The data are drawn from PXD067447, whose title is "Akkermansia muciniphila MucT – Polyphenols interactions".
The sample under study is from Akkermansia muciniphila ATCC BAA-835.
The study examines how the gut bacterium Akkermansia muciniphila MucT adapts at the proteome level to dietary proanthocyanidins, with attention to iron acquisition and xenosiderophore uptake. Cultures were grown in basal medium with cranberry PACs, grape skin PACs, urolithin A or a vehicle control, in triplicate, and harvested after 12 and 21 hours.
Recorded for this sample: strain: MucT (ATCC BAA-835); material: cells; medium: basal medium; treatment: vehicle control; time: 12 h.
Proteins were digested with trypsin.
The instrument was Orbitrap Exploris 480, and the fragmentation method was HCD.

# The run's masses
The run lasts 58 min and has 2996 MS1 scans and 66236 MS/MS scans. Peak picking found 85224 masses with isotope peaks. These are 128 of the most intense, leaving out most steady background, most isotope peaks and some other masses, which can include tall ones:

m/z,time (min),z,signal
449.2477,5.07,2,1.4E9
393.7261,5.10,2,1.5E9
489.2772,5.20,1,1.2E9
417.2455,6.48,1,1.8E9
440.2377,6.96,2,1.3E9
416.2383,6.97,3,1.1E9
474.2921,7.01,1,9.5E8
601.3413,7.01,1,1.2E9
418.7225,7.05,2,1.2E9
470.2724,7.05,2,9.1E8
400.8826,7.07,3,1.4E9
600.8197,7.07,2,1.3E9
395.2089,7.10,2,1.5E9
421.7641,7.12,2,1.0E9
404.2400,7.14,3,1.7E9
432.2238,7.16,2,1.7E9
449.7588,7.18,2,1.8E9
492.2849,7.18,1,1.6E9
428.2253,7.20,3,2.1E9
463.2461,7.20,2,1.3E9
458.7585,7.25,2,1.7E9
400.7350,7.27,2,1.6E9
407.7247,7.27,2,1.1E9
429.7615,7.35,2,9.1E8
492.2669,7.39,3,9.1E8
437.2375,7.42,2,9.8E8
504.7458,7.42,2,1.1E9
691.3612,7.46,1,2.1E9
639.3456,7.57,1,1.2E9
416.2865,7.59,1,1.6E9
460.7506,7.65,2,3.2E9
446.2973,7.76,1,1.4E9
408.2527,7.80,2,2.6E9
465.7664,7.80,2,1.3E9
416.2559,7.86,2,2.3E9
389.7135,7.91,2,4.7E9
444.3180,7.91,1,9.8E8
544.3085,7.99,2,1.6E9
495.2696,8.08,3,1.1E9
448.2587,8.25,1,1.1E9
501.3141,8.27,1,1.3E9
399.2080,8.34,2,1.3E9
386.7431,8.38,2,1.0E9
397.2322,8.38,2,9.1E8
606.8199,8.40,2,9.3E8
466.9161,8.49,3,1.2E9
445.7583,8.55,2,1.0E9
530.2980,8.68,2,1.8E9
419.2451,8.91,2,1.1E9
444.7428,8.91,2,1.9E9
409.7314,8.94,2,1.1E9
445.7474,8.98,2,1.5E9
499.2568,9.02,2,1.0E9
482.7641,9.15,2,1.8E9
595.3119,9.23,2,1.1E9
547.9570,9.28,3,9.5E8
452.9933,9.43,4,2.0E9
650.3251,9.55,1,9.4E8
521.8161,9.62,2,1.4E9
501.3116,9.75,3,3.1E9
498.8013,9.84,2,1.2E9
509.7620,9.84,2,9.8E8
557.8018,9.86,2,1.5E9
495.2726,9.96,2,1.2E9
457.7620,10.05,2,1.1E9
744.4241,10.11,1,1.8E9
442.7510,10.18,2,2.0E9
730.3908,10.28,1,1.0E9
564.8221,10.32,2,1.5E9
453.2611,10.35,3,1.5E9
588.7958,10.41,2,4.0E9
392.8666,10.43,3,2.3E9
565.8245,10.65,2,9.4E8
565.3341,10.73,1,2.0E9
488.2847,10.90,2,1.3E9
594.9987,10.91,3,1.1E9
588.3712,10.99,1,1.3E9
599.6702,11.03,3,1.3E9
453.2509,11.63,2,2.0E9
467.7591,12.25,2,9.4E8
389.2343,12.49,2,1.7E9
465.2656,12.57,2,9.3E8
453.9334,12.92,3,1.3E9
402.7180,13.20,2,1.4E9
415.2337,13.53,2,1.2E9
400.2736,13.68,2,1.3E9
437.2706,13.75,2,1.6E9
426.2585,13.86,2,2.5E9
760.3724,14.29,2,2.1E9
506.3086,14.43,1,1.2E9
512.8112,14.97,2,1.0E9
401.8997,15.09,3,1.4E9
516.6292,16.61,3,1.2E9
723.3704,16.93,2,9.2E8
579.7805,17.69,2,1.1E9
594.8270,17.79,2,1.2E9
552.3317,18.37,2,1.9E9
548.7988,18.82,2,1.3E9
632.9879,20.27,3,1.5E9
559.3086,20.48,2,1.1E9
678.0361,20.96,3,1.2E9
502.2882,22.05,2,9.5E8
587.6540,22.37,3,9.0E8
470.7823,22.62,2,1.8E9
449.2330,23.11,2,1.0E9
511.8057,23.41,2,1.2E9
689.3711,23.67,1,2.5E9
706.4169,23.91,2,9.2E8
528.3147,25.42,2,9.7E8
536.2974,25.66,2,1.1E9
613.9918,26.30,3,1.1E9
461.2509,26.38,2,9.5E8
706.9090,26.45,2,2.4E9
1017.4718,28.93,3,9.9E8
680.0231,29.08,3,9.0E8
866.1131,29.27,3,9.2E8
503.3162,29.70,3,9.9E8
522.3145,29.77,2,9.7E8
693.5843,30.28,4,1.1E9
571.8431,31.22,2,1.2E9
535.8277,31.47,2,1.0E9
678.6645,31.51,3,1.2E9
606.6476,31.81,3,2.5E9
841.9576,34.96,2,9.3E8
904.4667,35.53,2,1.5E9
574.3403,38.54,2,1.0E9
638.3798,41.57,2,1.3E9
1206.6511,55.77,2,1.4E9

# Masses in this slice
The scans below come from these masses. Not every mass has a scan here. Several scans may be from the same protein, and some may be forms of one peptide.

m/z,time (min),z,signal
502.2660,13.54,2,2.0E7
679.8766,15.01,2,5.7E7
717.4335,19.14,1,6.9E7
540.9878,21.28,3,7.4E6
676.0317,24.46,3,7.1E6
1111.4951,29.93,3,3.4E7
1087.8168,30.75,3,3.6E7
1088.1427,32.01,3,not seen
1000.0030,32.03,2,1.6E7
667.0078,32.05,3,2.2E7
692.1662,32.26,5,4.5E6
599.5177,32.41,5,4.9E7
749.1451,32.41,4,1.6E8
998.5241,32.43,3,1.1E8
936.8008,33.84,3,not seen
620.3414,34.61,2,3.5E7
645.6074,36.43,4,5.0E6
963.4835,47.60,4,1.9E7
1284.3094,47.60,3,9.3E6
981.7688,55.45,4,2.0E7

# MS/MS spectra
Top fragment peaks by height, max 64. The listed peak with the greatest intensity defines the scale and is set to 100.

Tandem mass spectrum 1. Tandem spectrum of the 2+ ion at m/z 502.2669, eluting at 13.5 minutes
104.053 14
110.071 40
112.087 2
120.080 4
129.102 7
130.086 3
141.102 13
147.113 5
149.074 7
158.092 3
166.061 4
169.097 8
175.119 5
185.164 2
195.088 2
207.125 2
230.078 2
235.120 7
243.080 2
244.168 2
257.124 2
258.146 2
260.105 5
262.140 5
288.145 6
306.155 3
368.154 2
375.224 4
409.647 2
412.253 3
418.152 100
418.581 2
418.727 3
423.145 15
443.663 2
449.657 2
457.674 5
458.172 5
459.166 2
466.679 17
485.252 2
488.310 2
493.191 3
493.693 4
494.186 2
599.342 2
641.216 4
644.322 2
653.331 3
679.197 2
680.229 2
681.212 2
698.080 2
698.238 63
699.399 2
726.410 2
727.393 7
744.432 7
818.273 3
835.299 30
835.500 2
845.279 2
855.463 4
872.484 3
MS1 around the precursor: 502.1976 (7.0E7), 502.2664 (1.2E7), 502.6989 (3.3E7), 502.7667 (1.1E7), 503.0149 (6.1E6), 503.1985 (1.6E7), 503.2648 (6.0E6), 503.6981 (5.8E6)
Proposed peptide: MQQQILDK
Confidence: 0.90
What each peak is: 147.113 y1+; 262.140 y2+; 375.224 y3+; 488.310 y4+; 744.432 y6+; 872.484 y7+; 260.105 b2+; 129.102 y1-H2O+; 130.086 y1-NH3+; 599.342 y5-NH3+; 726.410 y6-H2O+; 727.393 y6-NH3+; 855.463 y7-NH3+; 243.080 b2-NH3+; 104.053 Imm-M

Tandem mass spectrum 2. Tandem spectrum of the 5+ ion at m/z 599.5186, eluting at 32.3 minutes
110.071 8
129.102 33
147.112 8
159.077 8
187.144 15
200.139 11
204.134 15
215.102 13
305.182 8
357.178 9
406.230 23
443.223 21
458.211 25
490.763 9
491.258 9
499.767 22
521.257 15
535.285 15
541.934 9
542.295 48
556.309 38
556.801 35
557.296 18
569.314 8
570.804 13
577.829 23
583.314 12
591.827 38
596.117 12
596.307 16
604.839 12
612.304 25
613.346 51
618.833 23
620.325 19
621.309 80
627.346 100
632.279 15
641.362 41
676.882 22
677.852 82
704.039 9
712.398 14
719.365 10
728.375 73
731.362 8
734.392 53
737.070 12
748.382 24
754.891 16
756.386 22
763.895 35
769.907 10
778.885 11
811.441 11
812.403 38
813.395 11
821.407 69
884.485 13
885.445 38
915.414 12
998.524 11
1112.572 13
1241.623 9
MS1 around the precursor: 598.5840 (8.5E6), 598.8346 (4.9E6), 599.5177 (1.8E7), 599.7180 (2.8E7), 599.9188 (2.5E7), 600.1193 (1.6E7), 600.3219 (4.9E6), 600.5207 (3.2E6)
Proposed peptide: KGQEVVDKNIAAVDATLENLHQVDTTGK
Confidence: 0.99
What each peak is: 147.112 y1+; 204.134 y2+; 305.182 y3+; 406.230 y4+; 521.257 y5+; 620.325 y6+; 748.382 y7+; 885.445 y8+; 1112.572 y10+; 1241.623 y11+; 621.309 y11++; 677.852 y12++; 728.375 y13++; 763.895 y14++; 821.407 y15++; 443.223 b4+; 542.295 b5+; 641.362 b6+; 756.386 b7+; 884.485 b8+; 998.524 b9+; 499.767 b9++; 556.309 b10++; 591.827 b11++; 627.346 b12++; 676.882 b13++; 734.392 b14++; 769.907 b15++; 129.102 y1-H2O+; 731.362 y7-NH3+; 612.304 y11-H2O++; 719.365 y13-H2O++; 754.891 y14-H2O++; 812.403 y15-H2O++; 490.763 b9-H2O++; 491.258 b9-NH3++; 583.314 b11-NH3++; 618.833 b12-NH3++; 596.117 parent-NH3^5; 159.077 int. TG; 215.102 int. VD; 357.178 int. QEV; 110.071 Imm-H

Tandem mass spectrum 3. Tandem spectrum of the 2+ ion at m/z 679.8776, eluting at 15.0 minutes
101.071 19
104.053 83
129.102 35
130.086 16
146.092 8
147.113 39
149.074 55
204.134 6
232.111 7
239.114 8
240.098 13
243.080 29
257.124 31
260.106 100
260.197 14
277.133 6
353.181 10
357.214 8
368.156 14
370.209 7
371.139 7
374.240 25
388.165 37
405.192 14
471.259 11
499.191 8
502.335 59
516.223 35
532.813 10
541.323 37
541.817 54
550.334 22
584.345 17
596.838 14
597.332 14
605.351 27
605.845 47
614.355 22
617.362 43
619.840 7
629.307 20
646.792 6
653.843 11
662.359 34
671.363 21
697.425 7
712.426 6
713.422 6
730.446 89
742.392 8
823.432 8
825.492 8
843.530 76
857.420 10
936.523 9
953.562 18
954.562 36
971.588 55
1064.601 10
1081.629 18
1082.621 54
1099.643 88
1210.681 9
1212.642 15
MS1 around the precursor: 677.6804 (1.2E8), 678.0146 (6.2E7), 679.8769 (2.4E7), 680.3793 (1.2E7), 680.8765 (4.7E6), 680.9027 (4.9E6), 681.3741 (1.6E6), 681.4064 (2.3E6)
Proposed peptide: MQQQILDKNIK
Confidence: 0.50
Competing matches: MQQQILDKNLK 0.50
What each peak is under the best match: 147.113 y1+; 260.197 y2+; 374.240 y3+; 502.335 y4+; 617.362 y5+; 730.446 y6+; 843.530 y7+; 971.588 y8+; 1099.643 y9+; 614.355 y10++; 260.106 b2+; 388.165 b3+; 516.223 b4+; 629.307 b5+; 742.392 b6+; 857.420 b7+; 1212.642 b10+; 129.102 y1-H2O+; 130.086 y1-NH3+; 357.214 y3-NH3+; 713.422 y6-NH3+; 954.562 y8-NH3+; 1081.629 y9-H2O+; 1082.621 y9-NH3+; 541.323 y9-H2O++; 541.817 y9-NH3++; 1210.681 y10-NH3+; 605.351 y10-H2O++; 605.845 y10-NH3++; 243.080 b2-NH3+; 371.139 b3-NH3+; 232.111 a2+; 671.363 parent-NH3++; 257.124 int. QQ; 370.209 int. QQI; 471.259 int. LDKN; 101.071 Imm-Q; 104.053 Imm-M

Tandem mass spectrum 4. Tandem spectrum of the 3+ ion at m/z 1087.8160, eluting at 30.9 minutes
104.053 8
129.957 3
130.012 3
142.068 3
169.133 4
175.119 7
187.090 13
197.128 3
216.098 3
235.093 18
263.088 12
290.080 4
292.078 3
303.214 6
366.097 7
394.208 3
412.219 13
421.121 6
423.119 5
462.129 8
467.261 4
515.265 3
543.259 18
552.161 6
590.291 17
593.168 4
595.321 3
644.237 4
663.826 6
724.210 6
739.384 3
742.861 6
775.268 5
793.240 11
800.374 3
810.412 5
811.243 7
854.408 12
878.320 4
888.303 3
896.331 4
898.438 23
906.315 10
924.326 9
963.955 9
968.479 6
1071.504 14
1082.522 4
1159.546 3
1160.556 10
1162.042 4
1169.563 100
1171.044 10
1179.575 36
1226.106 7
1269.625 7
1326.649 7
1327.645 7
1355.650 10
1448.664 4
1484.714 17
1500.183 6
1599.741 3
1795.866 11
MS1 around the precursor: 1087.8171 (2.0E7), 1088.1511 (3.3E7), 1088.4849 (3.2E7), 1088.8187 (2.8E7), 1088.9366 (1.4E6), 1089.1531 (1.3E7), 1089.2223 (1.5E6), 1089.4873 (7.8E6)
Proposed peptide: MMCGEGDSIPVSQMPVDGTFPNGTSQYEKR
Confidence: 0.99
What each peak is: 175.119 y1+; 303.214 y2+; 595.321 y4+; 810.412 y6+; 968.479 y8+; 1082.522 y9+; 1179.575 y10+; 590.291 y10++; 1326.649 y11+; 663.826 y11++; 1484.714 y13+; 742.861 y13++; 1599.741 y14+; 800.374 y14++; 1795.866 y16+; 898.438 y16++; 963.955 y17++; 1071.504 y19++; 1169.563 y21++; 1226.106 y22++; 1269.625 y23++; 1355.650 y25++; 1448.664 y27++; 1500.183 y28++; 263.088 b2+; 366.097 b3+; 423.119 b4+; 552.161 b5+; 724.210 b7+; 811.243 b8+; 924.326 b9+; 1160.556 y21-H2O++; 906.315 b9-H2O+; 235.093 a2+; 896.331 a9+; 169.133 int. PV-CO; 197.128 int. PV; 216.098 int. SQ; 290.080 int. CGE; 292.078 int. MCG; 412.219 int. PVSQ; 421.121 int. MCGE; 543.259 int. PVSQM; 104.053 Imm-M; 1327.645 y11+ isotope

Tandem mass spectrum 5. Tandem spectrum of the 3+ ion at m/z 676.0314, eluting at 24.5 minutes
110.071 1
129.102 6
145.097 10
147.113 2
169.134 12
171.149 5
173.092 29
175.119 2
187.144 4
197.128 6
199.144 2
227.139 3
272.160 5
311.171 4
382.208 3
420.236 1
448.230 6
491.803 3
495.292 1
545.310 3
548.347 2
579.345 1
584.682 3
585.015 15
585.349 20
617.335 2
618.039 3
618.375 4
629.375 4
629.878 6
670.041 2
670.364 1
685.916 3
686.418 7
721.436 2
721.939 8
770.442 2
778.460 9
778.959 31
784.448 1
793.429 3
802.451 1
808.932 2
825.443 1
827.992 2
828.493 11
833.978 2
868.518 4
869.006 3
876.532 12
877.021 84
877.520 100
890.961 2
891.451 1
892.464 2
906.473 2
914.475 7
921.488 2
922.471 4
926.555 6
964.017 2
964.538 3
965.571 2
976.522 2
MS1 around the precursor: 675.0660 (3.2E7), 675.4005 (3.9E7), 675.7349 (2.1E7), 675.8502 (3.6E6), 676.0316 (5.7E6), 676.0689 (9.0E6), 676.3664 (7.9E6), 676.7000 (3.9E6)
Proposed peptide: VVGGRYGLSSKEFTPAMVK
Confidence: 0.90
What each peak is: 147.113 y1+; 545.310 y5+; 793.429 y7+; 922.471 y8+; 914.475 y17++; 964.017 y18++; 199.144 b2+; 802.451 b8+; 976.522 b10+; 617.335 b12++; 825.443 b16++; 890.961 b17++; 129.102 y1-H2O+; 784.448 b8-H2O+; 171.149 a2+; 670.364 parent-NH3+++

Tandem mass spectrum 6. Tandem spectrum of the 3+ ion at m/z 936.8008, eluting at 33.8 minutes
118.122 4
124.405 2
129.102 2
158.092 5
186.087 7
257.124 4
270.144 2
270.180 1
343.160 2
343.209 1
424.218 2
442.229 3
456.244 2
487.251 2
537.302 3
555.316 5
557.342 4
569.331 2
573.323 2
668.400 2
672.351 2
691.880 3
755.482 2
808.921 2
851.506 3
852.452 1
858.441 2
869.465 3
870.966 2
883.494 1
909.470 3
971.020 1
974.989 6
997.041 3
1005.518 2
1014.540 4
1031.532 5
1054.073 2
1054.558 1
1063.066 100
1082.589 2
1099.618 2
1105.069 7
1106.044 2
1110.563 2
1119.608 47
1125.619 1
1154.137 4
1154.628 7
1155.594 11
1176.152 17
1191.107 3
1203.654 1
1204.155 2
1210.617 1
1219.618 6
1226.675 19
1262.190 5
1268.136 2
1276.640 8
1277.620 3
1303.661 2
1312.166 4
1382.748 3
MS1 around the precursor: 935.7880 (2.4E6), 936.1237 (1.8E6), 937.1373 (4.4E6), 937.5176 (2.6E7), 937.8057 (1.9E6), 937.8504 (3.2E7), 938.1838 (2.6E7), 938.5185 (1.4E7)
Proposed peptide: NAANGATFLMNSPHPADKLWDTLPAR
Confidence: 0.99
What each peak is: 343.209 y3+; 557.342 y5+; 858.441 y7+; 1099.618 y9+; 1382.748 y12+; 691.880 y12++; 808.921 y14++; 852.452 y15++; 909.470 y16++; 974.989 y17++; 1031.532 y18++; 1105.069 y19++; 1155.594 y20++; 1191.107 y21++; 1219.618 y22++; 1276.640 y23++; 1312.166 y24++; 186.087 b2+; 257.124 b3+; 1082.589 y9-NH3+; 1210.617 y22-H2O++; 1268.136 y23-NH3++; 1303.661 y24-NH3++; 158.092 a2+

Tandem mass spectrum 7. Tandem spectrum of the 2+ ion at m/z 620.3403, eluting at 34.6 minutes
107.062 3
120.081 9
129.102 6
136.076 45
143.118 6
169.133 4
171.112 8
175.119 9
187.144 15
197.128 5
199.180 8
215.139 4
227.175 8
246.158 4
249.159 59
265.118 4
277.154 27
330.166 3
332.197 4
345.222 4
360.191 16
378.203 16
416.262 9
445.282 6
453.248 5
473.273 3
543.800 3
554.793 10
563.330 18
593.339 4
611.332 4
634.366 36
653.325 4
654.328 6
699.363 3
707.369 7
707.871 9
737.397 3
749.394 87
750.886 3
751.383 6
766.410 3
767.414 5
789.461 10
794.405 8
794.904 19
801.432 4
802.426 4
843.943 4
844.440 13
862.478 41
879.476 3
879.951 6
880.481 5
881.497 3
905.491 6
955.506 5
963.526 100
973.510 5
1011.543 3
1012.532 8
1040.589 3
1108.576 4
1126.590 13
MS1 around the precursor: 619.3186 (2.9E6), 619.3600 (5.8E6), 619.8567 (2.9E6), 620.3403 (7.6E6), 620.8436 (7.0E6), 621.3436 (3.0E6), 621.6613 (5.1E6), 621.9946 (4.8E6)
Proposed peptide: LYTIDAFAVAR
Confidence: 0.99
What each peak is: 175.119 y1+; 246.158 y2+; 345.222 y3+; 416.262 y4+; 563.330 y5+; 634.366 y6+; 749.394 y7+; 862.478 y8+; 963.526 y9+; 1126.590 y10+; 277.154 b2+; 378.203 b3+; 1108.576 y10-H2O+; 554.793 y10-H2O++; 360.191 b3-H2O+; 473.273 b4-H2O+; 249.159 a2+; 611.332 parent-H2O++; 143.118 int. AV-CO; 171.112 int. AV; 187.144 int. TI-CO; 197.128 int. TI-H2O; 215.139 int. TI; 265.118 int. YT; 330.166 int. TID; 120.081 Imm-F; 136.076 Imm-Y

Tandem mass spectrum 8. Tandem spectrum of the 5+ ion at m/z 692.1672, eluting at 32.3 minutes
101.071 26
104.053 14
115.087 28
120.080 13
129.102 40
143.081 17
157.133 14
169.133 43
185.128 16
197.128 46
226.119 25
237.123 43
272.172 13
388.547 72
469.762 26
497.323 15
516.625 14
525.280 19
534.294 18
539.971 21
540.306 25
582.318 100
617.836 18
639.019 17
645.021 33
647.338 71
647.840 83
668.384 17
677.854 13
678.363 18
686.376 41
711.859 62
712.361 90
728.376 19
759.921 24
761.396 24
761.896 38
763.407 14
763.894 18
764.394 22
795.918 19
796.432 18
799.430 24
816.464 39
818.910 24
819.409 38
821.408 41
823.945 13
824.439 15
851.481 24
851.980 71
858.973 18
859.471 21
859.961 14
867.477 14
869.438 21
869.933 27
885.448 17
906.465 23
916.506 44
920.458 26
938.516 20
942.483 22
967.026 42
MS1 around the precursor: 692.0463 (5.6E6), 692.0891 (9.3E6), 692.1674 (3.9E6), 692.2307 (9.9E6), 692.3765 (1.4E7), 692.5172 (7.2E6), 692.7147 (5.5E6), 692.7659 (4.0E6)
Compared with scan 2, the neutral mass is about 463.24 Da heavier. The peaks in common include scan 2's y8+, y12++, y13++, y14++ and y15++. Shifted by that mass, divided by the ion's charge: scan 2's b4+ to 906.465 (b8+ here), b12++ to 858.973 (b16++ here).
Proposed peptide: TYAKKGQEVVDKNIAAVDATLENLHQVDTTGK
Confidence: 0.60
What each peak is: 885.448 y8+; 677.854 y12++; 728.376 y13++; 763.894 y14++; 821.408 y15++; 906.465 b8+; 858.973 b16++; 129.102 y1-H2O+; 237.123 a2+; 101.071 Imm-Q; 764.394 y14++ isotope; 859.471 b16++ isotope

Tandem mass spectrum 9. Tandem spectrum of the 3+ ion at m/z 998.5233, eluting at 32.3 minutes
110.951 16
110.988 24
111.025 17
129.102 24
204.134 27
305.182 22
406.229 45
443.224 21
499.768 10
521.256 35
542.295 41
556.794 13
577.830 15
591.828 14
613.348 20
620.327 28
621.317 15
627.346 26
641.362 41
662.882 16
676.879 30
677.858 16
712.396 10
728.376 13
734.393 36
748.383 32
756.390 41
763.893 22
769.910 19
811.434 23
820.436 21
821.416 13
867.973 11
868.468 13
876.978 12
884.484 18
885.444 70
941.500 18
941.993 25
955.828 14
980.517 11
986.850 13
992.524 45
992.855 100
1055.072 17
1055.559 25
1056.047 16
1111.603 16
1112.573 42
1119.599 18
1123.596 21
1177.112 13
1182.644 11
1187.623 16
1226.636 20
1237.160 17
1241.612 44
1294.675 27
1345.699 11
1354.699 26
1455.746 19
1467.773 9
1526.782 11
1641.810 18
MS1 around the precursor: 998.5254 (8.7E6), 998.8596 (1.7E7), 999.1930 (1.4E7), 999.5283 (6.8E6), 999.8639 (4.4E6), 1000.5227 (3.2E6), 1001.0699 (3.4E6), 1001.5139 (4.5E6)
Same neutral mass as scan 2, in a different charge state and at about the same time. Recurring here: scan 2's y8+, y10+, y11+, y11++, y12++, y13++, y14++ and y15++.
Proposed peptide: KGQEVVDKNIAAVDATLENLHQVDTTGK
Confidence: 0.99
What each peak is: 204.134 y2+; 305.182 y3+; 406.229 y4+; 521.256 y5+; 620.327 y6+; 748.383 y7+; 885.444 y8+; 1112.573 y10+; 556.794 y10++; 1241.612 y11+; 621.317 y11++; 1354.699 y12+; 677.858 y12++; 1455.746 y13+; 728.376 y13++; 1526.782 y14+; 763.893 y14++; 1641.810 y15+; 821.416 y15++; 1119.599 y21++; 1177.112 y22++; 1226.636 y23++; 955.828 y27+++; 443.224 b4+; 542.295 b5+; 641.362 b6+; 756.390 b7+; 884.484 b8+; 499.768 b9++; 1111.603 b10+; 1182.644 b11+; 591.828 b11++; 627.346 b12++; 676.879 b13++; 1467.773 b14+; 734.393 b14++; 769.910 b15++; 820.436 b16++; 876.978 b17++; 941.500 b18++; 1055.072 b20++; 1123.596 b21++; 1187.623 b22++; 1237.160 b23++; 1294.675 b24++; 129.102 y1-H2O+; 980.517 b9-H2O+; 811.434 b16-H2O++; 867.973 b17-H2O++; 868.468 b17-NH3++; 992.524 parent-H2O+++; 992.855 parent-NH3+++

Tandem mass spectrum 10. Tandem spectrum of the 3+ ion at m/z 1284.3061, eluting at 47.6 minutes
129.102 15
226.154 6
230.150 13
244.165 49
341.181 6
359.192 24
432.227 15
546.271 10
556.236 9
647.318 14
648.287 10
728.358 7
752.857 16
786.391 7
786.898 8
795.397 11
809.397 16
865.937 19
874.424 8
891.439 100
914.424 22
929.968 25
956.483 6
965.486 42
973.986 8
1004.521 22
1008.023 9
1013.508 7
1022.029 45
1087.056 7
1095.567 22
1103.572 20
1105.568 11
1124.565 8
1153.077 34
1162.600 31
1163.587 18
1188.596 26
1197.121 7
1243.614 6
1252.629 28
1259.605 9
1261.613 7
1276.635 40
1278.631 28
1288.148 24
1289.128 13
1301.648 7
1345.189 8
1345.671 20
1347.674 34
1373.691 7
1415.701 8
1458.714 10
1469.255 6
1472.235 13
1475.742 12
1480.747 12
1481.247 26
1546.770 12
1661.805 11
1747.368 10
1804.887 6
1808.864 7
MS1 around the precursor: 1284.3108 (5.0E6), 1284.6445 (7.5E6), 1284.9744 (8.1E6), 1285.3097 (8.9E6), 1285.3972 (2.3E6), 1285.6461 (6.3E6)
Proposed peptide: TKEPGSQGEPLHQDIIQALFDAQANGTLPFTNGMPK
Confidence: 0.99
What each peak is: 244.165 y2+; 432.227 y4+; 546.271 y5+; 647.318 y6+; 891.439 y8+; 1004.521 y9+; 1105.568 y10+; 1162.600 y11+; 1276.635 y12+; 1347.674 y13+; 1475.742 y14+; 1546.770 y15+; 1661.805 y16+; 1808.864 y17+; 1469.255 y27++; 230.150 b2+; 359.192 b3+; 728.358 b7+; 914.424 b9+; 1124.565 b11+; 1261.613 b12+; 752.857 b14++; 809.397 b15++; 865.937 b16++; 929.968 b17++; 965.486 b18++; 1022.029 b19++; 1095.567 b20++; 1153.077 b21++; 1188.596 b22++; 1252.629 b23++; 1288.148 b24++; 1373.691 b26++; 1480.747 b28++; 129.102 y1-H2O+; 226.154 y2-H2O+; 874.424 y8-NH3+; 1259.605 y12-NH3+; 1458.714 y14-NH3+; 341.181 b3-H2O+; 1243.614 b12-H2O+; 956.483 b18-H2O++; 1013.508 b19-NH3++; 1087.056 b20-NH3++; 1415.701 b27-NH3++; 1472.235 b28-NH3++; 1278.631 parent-NH3+++; 556.236 int. PGSQGE; 1481.247 b28++ isotope

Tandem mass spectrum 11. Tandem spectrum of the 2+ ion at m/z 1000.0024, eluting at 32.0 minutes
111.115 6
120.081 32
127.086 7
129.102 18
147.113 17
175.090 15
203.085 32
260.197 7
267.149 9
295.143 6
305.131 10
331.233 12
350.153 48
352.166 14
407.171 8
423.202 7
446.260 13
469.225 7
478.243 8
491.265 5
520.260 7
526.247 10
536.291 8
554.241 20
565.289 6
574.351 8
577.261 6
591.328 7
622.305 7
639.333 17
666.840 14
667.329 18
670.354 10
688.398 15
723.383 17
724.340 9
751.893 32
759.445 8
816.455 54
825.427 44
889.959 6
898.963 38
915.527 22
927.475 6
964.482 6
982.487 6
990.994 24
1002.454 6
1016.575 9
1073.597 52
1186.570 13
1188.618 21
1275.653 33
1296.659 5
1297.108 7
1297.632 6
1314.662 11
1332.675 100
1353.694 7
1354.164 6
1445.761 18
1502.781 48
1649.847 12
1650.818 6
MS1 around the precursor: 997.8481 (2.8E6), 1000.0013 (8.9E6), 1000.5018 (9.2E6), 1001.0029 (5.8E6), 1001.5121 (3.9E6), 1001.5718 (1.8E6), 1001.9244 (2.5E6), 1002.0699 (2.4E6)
Proposed peptide: AMFFGLGSDGTVGANKDAIK
Confidence: 0.99
What each peak is: 147.113 y1+; 260.197 y2+; 331.233 y3+; 446.260 y4+; 574.351 y5+; 688.398 y6+; 816.455 y8+; 915.527 y9+; 1016.575 y10+; 1073.597 y11+; 1188.618 y12+; 1275.653 y13+; 1332.675 y14+; 666.840 y14++; 1445.761 y15+; 723.383 y15++; 1502.781 y16+; 751.893 y16++; 1649.847 y17+; 825.427 y17++; 898.963 y18++; 964.482 y19++; 203.085 b2+; 350.153 b3+; 554.241 b5+; 667.329 b6+; 724.340 b7+; 129.102 y1-H2O+; 1314.662 y14-H2O+; 889.959 y18-H2O++; 175.090 a2+; 526.247 a5+; 639.333 a6+; 990.994 parent-H2O++; 267.149 int. FF-CO; 295.143 int. FF; 352.166 int. FFG; 120.081 Imm-F

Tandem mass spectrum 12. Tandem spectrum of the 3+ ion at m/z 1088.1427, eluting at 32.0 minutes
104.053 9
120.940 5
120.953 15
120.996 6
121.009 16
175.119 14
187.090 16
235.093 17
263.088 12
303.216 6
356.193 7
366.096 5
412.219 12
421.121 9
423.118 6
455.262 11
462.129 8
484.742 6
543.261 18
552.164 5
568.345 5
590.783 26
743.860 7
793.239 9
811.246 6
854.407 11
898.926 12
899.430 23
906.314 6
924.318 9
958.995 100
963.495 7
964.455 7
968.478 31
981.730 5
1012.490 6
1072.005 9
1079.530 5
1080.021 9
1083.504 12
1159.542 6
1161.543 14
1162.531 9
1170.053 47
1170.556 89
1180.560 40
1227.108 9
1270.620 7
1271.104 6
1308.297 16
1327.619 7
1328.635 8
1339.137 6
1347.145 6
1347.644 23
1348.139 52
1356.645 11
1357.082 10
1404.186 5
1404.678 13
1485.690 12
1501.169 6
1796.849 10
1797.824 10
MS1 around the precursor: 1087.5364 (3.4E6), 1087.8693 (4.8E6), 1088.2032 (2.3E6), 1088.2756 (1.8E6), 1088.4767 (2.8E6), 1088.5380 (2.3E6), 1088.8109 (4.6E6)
Compared with scan 4, this peptide measures about 0.98 Da heavier. Recurring here: scan 4's b3+, b4+, b5+, b8+, b9+, y1+, y2+ and y8+. Shifted by that mass, divided by the ion's charge: that scan's y9+ to 1083.504, y10+ to 1180.560, y10++ to 590.783, y11+ to 1327.619, y13+ to 1485.690.
Proposed peptide: MMCGEGDSIPVSQMPVDGTFPN[Deamidated]GTSQYEKR
Confidence: 0.99
What each peak is: 175.119 y1+; 303.216 y2+; 968.478 y8+; 484.742 y8++; 1083.504 y9+; 1180.560 y10+; 590.783 y10++; 1327.619 y11+; 1485.690 y13+; 1796.849 y16+; 898.926 y16++; 964.455 y17++; 1072.005 y19++; 1170.053 y21++; 263.088 b2+; 366.096 b3+; 423.118 b4+; 552.164 b5+; 811.246 b8+; 924.318 b9+; 1162.531 y10-H2O+; 1161.543 y21-NH3++; 1347.145 y25-H2O++; 1347.644 y25-NH3++; 793.239 b8-H2O+; 906.314 b9-H2O+; 235.093 a2+; 412.219 int. PVSQ; 421.121 int. MCGE; 543.261 int. PVSQM; 104.053 Imm-M; 899.430 y16++ isotope; 1170.556 y21++ isotope; 1348.139 y25-NH3++ isotope

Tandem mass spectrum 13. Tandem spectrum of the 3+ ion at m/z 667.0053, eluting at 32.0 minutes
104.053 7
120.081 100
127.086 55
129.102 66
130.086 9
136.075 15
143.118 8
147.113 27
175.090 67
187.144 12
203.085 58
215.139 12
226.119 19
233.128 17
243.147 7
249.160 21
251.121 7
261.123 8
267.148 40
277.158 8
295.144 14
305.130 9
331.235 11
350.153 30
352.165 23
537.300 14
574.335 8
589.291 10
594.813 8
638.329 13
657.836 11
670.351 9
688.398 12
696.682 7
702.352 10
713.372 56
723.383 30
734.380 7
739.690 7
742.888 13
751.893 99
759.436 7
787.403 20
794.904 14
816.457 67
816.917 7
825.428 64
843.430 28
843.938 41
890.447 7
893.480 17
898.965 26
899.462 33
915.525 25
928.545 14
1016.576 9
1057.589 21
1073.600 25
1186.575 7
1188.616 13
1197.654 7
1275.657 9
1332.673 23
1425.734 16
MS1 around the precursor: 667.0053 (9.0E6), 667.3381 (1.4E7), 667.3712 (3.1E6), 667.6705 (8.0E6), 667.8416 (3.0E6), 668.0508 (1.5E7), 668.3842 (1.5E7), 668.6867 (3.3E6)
Same neutral mass as scan 11, in a different charge state and at about the same time. The peaks in common include that scan's y11+, y12+, y13+, y14+, y15++, y16++, y17++ and y18++.
Proposed peptide: AMFFGLGSDGTVGANKDAIK
Confidence: 0.99
What each peak is: 147.113 y1+; 331.235 y3+; 688.398 y6+; 759.436 y7+; 816.457 y8+; 915.525 y9+; 1016.576 y10+; 1073.600 y11+; 537.300 y11++; 1188.616 y12+; 594.813 y12++; 1275.657 y13+; 638.329 y13++; 1332.673 y14+; 723.383 y15++; 751.893 y16++; 825.428 y17++; 898.965 y18++; 203.085 b2+; 350.153 b3+; 129.102 y1-H2O+; 130.086 y1-NH3+; 657.836 y14-H2O++; 742.888 y16-H2O++; 816.917 y17-NH3++; 890.447 y18-NH3++; 175.090 a2+; 243.147 int. NK; 267.148 int. FF-CO; 295.144 int. FF; 352.165 int. FFG; 104.053 Imm-M; 120.081 Imm-F; 899.462 y18++ isotope

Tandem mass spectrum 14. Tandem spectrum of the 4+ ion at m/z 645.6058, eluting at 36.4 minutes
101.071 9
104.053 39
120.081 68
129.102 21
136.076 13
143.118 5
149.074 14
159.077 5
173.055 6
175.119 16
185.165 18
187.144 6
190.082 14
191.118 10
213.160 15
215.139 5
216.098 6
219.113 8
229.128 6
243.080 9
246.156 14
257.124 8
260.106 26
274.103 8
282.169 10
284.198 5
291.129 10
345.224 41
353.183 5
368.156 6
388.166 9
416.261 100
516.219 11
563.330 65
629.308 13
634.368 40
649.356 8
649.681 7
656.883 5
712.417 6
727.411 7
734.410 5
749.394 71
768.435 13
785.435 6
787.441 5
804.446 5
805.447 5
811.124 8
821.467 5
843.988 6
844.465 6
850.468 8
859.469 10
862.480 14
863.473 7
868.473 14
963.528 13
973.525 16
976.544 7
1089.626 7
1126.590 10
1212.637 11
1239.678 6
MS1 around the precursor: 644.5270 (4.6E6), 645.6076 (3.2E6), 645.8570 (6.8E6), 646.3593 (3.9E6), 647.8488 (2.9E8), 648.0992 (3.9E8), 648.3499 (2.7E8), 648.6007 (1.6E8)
Compared with scan 7, the neutral mass is about 1339.73 Da heavier. The peaks in common include scan 7's y3+, y4+, y5+, y6+, y7+, y8+, y9+ and y10+.
Proposed peptide: MQQQILDKNIKLYTIDAFAVAR
Confidence: 0.99
What each peak is: 175.119 y1+; 246.156 y2+; 345.224 y3+; 416.261 y4+; 563.330 y5+; 282.169 y5++; 634.368 y6+; 749.394 y7+; 862.480 y8+; 963.528 y9+; 1126.590 y10+; 1239.678 y11+; 260.106 b2+; 388.166 b3+; 516.219 b4+; 629.308 b5+; 1212.637 b10+; 727.411 b12++; 859.469 b14++; 973.525 b16++; 649.356 b16+++; 229.128 y2-NH3+; 844.465 y8-H2O+; 243.080 b2-NH3+; 850.468 b14-H2O++; 187.144 int. TI-CO; 191.118 int. AF-CO; 215.139 int. TI; 219.113 int. AF; 257.124 int. QQ; 101.071 Imm-Q; 104.053 Imm-M; 120.081 Imm-F; 136.076 Imm-Y

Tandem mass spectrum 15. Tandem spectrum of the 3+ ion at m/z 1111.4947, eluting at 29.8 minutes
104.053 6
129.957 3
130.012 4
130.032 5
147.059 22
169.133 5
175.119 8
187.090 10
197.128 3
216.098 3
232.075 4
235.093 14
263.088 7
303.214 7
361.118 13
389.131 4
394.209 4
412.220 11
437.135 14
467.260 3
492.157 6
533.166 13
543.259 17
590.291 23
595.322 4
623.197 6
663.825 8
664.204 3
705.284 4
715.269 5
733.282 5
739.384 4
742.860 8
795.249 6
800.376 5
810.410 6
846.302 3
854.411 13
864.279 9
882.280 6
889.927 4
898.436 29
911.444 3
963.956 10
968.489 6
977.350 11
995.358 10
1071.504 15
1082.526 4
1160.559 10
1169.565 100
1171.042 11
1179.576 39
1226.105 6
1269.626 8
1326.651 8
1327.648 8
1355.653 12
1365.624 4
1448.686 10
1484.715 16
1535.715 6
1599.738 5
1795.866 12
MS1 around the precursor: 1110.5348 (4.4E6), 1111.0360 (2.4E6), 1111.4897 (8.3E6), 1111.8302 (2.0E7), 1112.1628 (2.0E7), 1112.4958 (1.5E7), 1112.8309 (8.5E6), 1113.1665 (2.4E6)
Against scan 4, this peptide measures about 71.04 Da heavier. Recurring here: scan 4's y16++, y17++, y19++, y21++, y22++, y23++, y25++ and y27++. Moved by the same mass: scan 4's b3+ to 437.135, b5+ to 623.197, b7+ to 795.249, b8+ to 882.280, b9+ to 995.358.
Proposed peptide: MMC[Propionamide]GEGDSIPVSQMPVDGTFPNGTSQYEKR
Confidence: 0.90
What each peak is: 175.119 y1+; 303.214 y2+; 595.322 y4+; 810.410 y6+; 968.489 y8+; 1082.526 y9+; 1179.576 y10+; 590.291 y10++; 1326.651 y11+; 663.825 y11++; 1484.715 y13+; 742.860 y13++; 1599.738 y14+; 800.376 y14++; 1795.866 y16+; 898.436 y16++; 963.956 y17++; 1071.504 y19++; 1169.565 y21++; 1226.105 y22++; 1269.626 y23++; 1355.653 y25++; 1448.686 y27++; 1535.715 y28++; 263.088 b2+; 437.135 b3+; 623.197 b5+; 795.249 b7+; 882.280 b8+; 995.358 b9+; 889.927 y16-NH3++; 1160.559 y21-H2O++; 864.279 b8-H2O+; 977.350 b9-H2O+; 235.093 a2+; 169.133 int. PV-CO; 197.128 int. PV; 216.098 int. SQ; 232.075 int. C[Propionamide]G; 361.118 int. C[Propionamide]GE; 389.131 int. EGDS; 412.220 int. PVSQ; 492.157 int. MC[Propionamide]GE; 543.259 int. PVSQM; 104.053 Imm-M; 1327.648 y11+ isotope

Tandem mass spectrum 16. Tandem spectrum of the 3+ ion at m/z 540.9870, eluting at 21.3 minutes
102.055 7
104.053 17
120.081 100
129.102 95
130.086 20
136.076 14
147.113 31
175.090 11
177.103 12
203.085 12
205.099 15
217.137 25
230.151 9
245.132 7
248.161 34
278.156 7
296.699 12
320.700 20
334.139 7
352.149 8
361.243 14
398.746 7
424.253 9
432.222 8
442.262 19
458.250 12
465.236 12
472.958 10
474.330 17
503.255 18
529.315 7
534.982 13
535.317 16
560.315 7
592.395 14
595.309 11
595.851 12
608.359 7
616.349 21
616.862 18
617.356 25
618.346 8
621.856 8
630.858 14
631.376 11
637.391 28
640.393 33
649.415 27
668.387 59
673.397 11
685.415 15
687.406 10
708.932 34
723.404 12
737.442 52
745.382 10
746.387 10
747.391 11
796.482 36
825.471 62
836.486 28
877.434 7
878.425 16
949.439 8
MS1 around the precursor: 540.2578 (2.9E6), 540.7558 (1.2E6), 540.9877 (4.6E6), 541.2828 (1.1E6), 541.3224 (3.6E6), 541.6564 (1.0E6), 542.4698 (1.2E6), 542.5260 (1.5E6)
Proposed peptide: FGPRPIKSTYLITK
Confidence: 0.99
What each peak is: 147.113 y1+; 248.161 y2+; 361.243 y3+; 474.330 y4+; 637.391 y5+; 825.471 y7+; 708.932 y12++; 472.958 y12+++; 737.442 y13++; 205.099 b2+; 458.250 b4+; 278.156 b5++; 668.387 b6+; 796.482 b7+; 398.746 b7++; 442.262 b8++; 630.858 b11++; 687.406 b12++; 129.102 y1-H2O+; 130.086 y1-NH3+; 230.151 y2-H2O+; 621.856 b11-H2O++; 177.103 a2+; 640.393 a6+; 534.982 parent-H2O+++; 535.317 parent-NH3+++; 334.139 int. STY-H2O; 352.149 int. STY; 465.236 int. STYL; 592.395 int. PRPIK; 120.081 Imm-F; 136.076 Imm-Y

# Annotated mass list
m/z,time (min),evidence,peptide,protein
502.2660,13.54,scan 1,MQQQILDK,Pyruvate flavodoxin/ferredoxin oxidoreductase domain protein (B2UQ98)
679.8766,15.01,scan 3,MQQQILDKNIK (I or L uncertain),Pyruvate flavodoxin/ferredoxin oxidoreductase domain protein (B2UQ98)
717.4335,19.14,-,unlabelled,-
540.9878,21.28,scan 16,FGPRPIKSTYLITK,Pyruvate flavodoxin/ferredoxin oxidoreductase domain protein (B2UQ98)
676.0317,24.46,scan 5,VVGGRYGLSSKEFTPAMVK,Pyruvate flavodoxin/ferredoxin oxidoreductase domain protein (B2UQ98)
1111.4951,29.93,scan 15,MMC[Propionamide]GEGDSIPVSQMPVDGTFPNGTSQYEKR,Pyruvate flavodoxin/ferredoxin oxidoreductase domain protein (B2UQ98)
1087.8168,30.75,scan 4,MMCGEGDSIPVSQMPVDGTFPNGTSQYEKR,Pyruvate flavodoxin/ferredoxin oxidoreductase domain protein (B2UQ98)
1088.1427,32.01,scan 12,MMCGEGDSIPVSQMPVDGTFPN[Deamidated]GTSQYEKR,Pyruvate flavodoxin/ferredoxin oxidoreductase domain protein (B2UQ98)
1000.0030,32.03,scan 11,AMFFGLGSDGTVGANKDAIK,Pyruvate flavodoxin/ferredoxin oxidoreductase domain protein (B2UQ98)
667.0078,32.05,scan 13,AMFFGLGSDGTVGANKDAIK,Pyruvate flavodoxin/ferredoxin oxidoreductase domain protein (B2UQ98)
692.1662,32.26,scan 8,TYAKKGQEVVDKNIAAVDATLENLHQVDTTGK (uncertain),"Pyruvate flavodoxin/ferredoxin oxidoreductase domain protein (B2UQ98), if the peptide is right"
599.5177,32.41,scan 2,KGQEVVDKNIAAVDATLENLHQVDTTGK,Pyruvate flavodoxin/ferredoxin oxidoreductase domain protein (B2UQ98)
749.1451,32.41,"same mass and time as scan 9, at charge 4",KGQEVVDKNIAAVDATLENLHQVDTTGK,Pyruvate flavodoxin/ferredoxin oxidoreductase domain protein (B2UQ98)
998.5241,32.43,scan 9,KGQEVVDKNIAAVDATLENLHQVDTTGK,Pyruvate flavodoxin/ferredoxin oxidoreductase domain protein (B2UQ98)
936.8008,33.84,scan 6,NAANGATFLMNSPHPADKLWDTLPAR,Pyruvate flavodoxin/ferredoxin oxidoreductase domain protein (B2UQ98)
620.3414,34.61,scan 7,LYTIDAFAVAR,Pyruvate flavodoxin/ferredoxin oxidoreductase domain protein (B2UQ98)
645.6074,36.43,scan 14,MQQQILDKNIKLYTIDAFAVAR,Pyruvate flavodoxin/ferredoxin oxidoreductase domain protein (B2UQ98)
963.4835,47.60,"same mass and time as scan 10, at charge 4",TKEPGSQGEPLHQDIIQALFDAQANGTLPFTNGMPK,Pyruvate flavodoxin/ferredoxin oxidoreductase domain protein (B2UQ98)
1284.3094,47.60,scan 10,TKEPGSQGEPLHQDIIQALFDAQANGTLPFTNGMPK,Pyruvate flavodoxin/ferredoxin oxidoreductase domain protein (B2UQ98)
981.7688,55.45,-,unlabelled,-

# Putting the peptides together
- Scans 1, 2, 3, 4, 5, 6, 7, 9, 10, 11, 12, 13, 14, 15 and 16: 11 peptides of Pyruvate flavodoxin/ferredoxin oxidoreductase domain protein (Amuc_0799, B2UQ98). These scans cover residues 335-389, 433-452, 483-496, 516-563, 606-633 and 659-688 of its 1192 residues. Scan 8 may belong here too.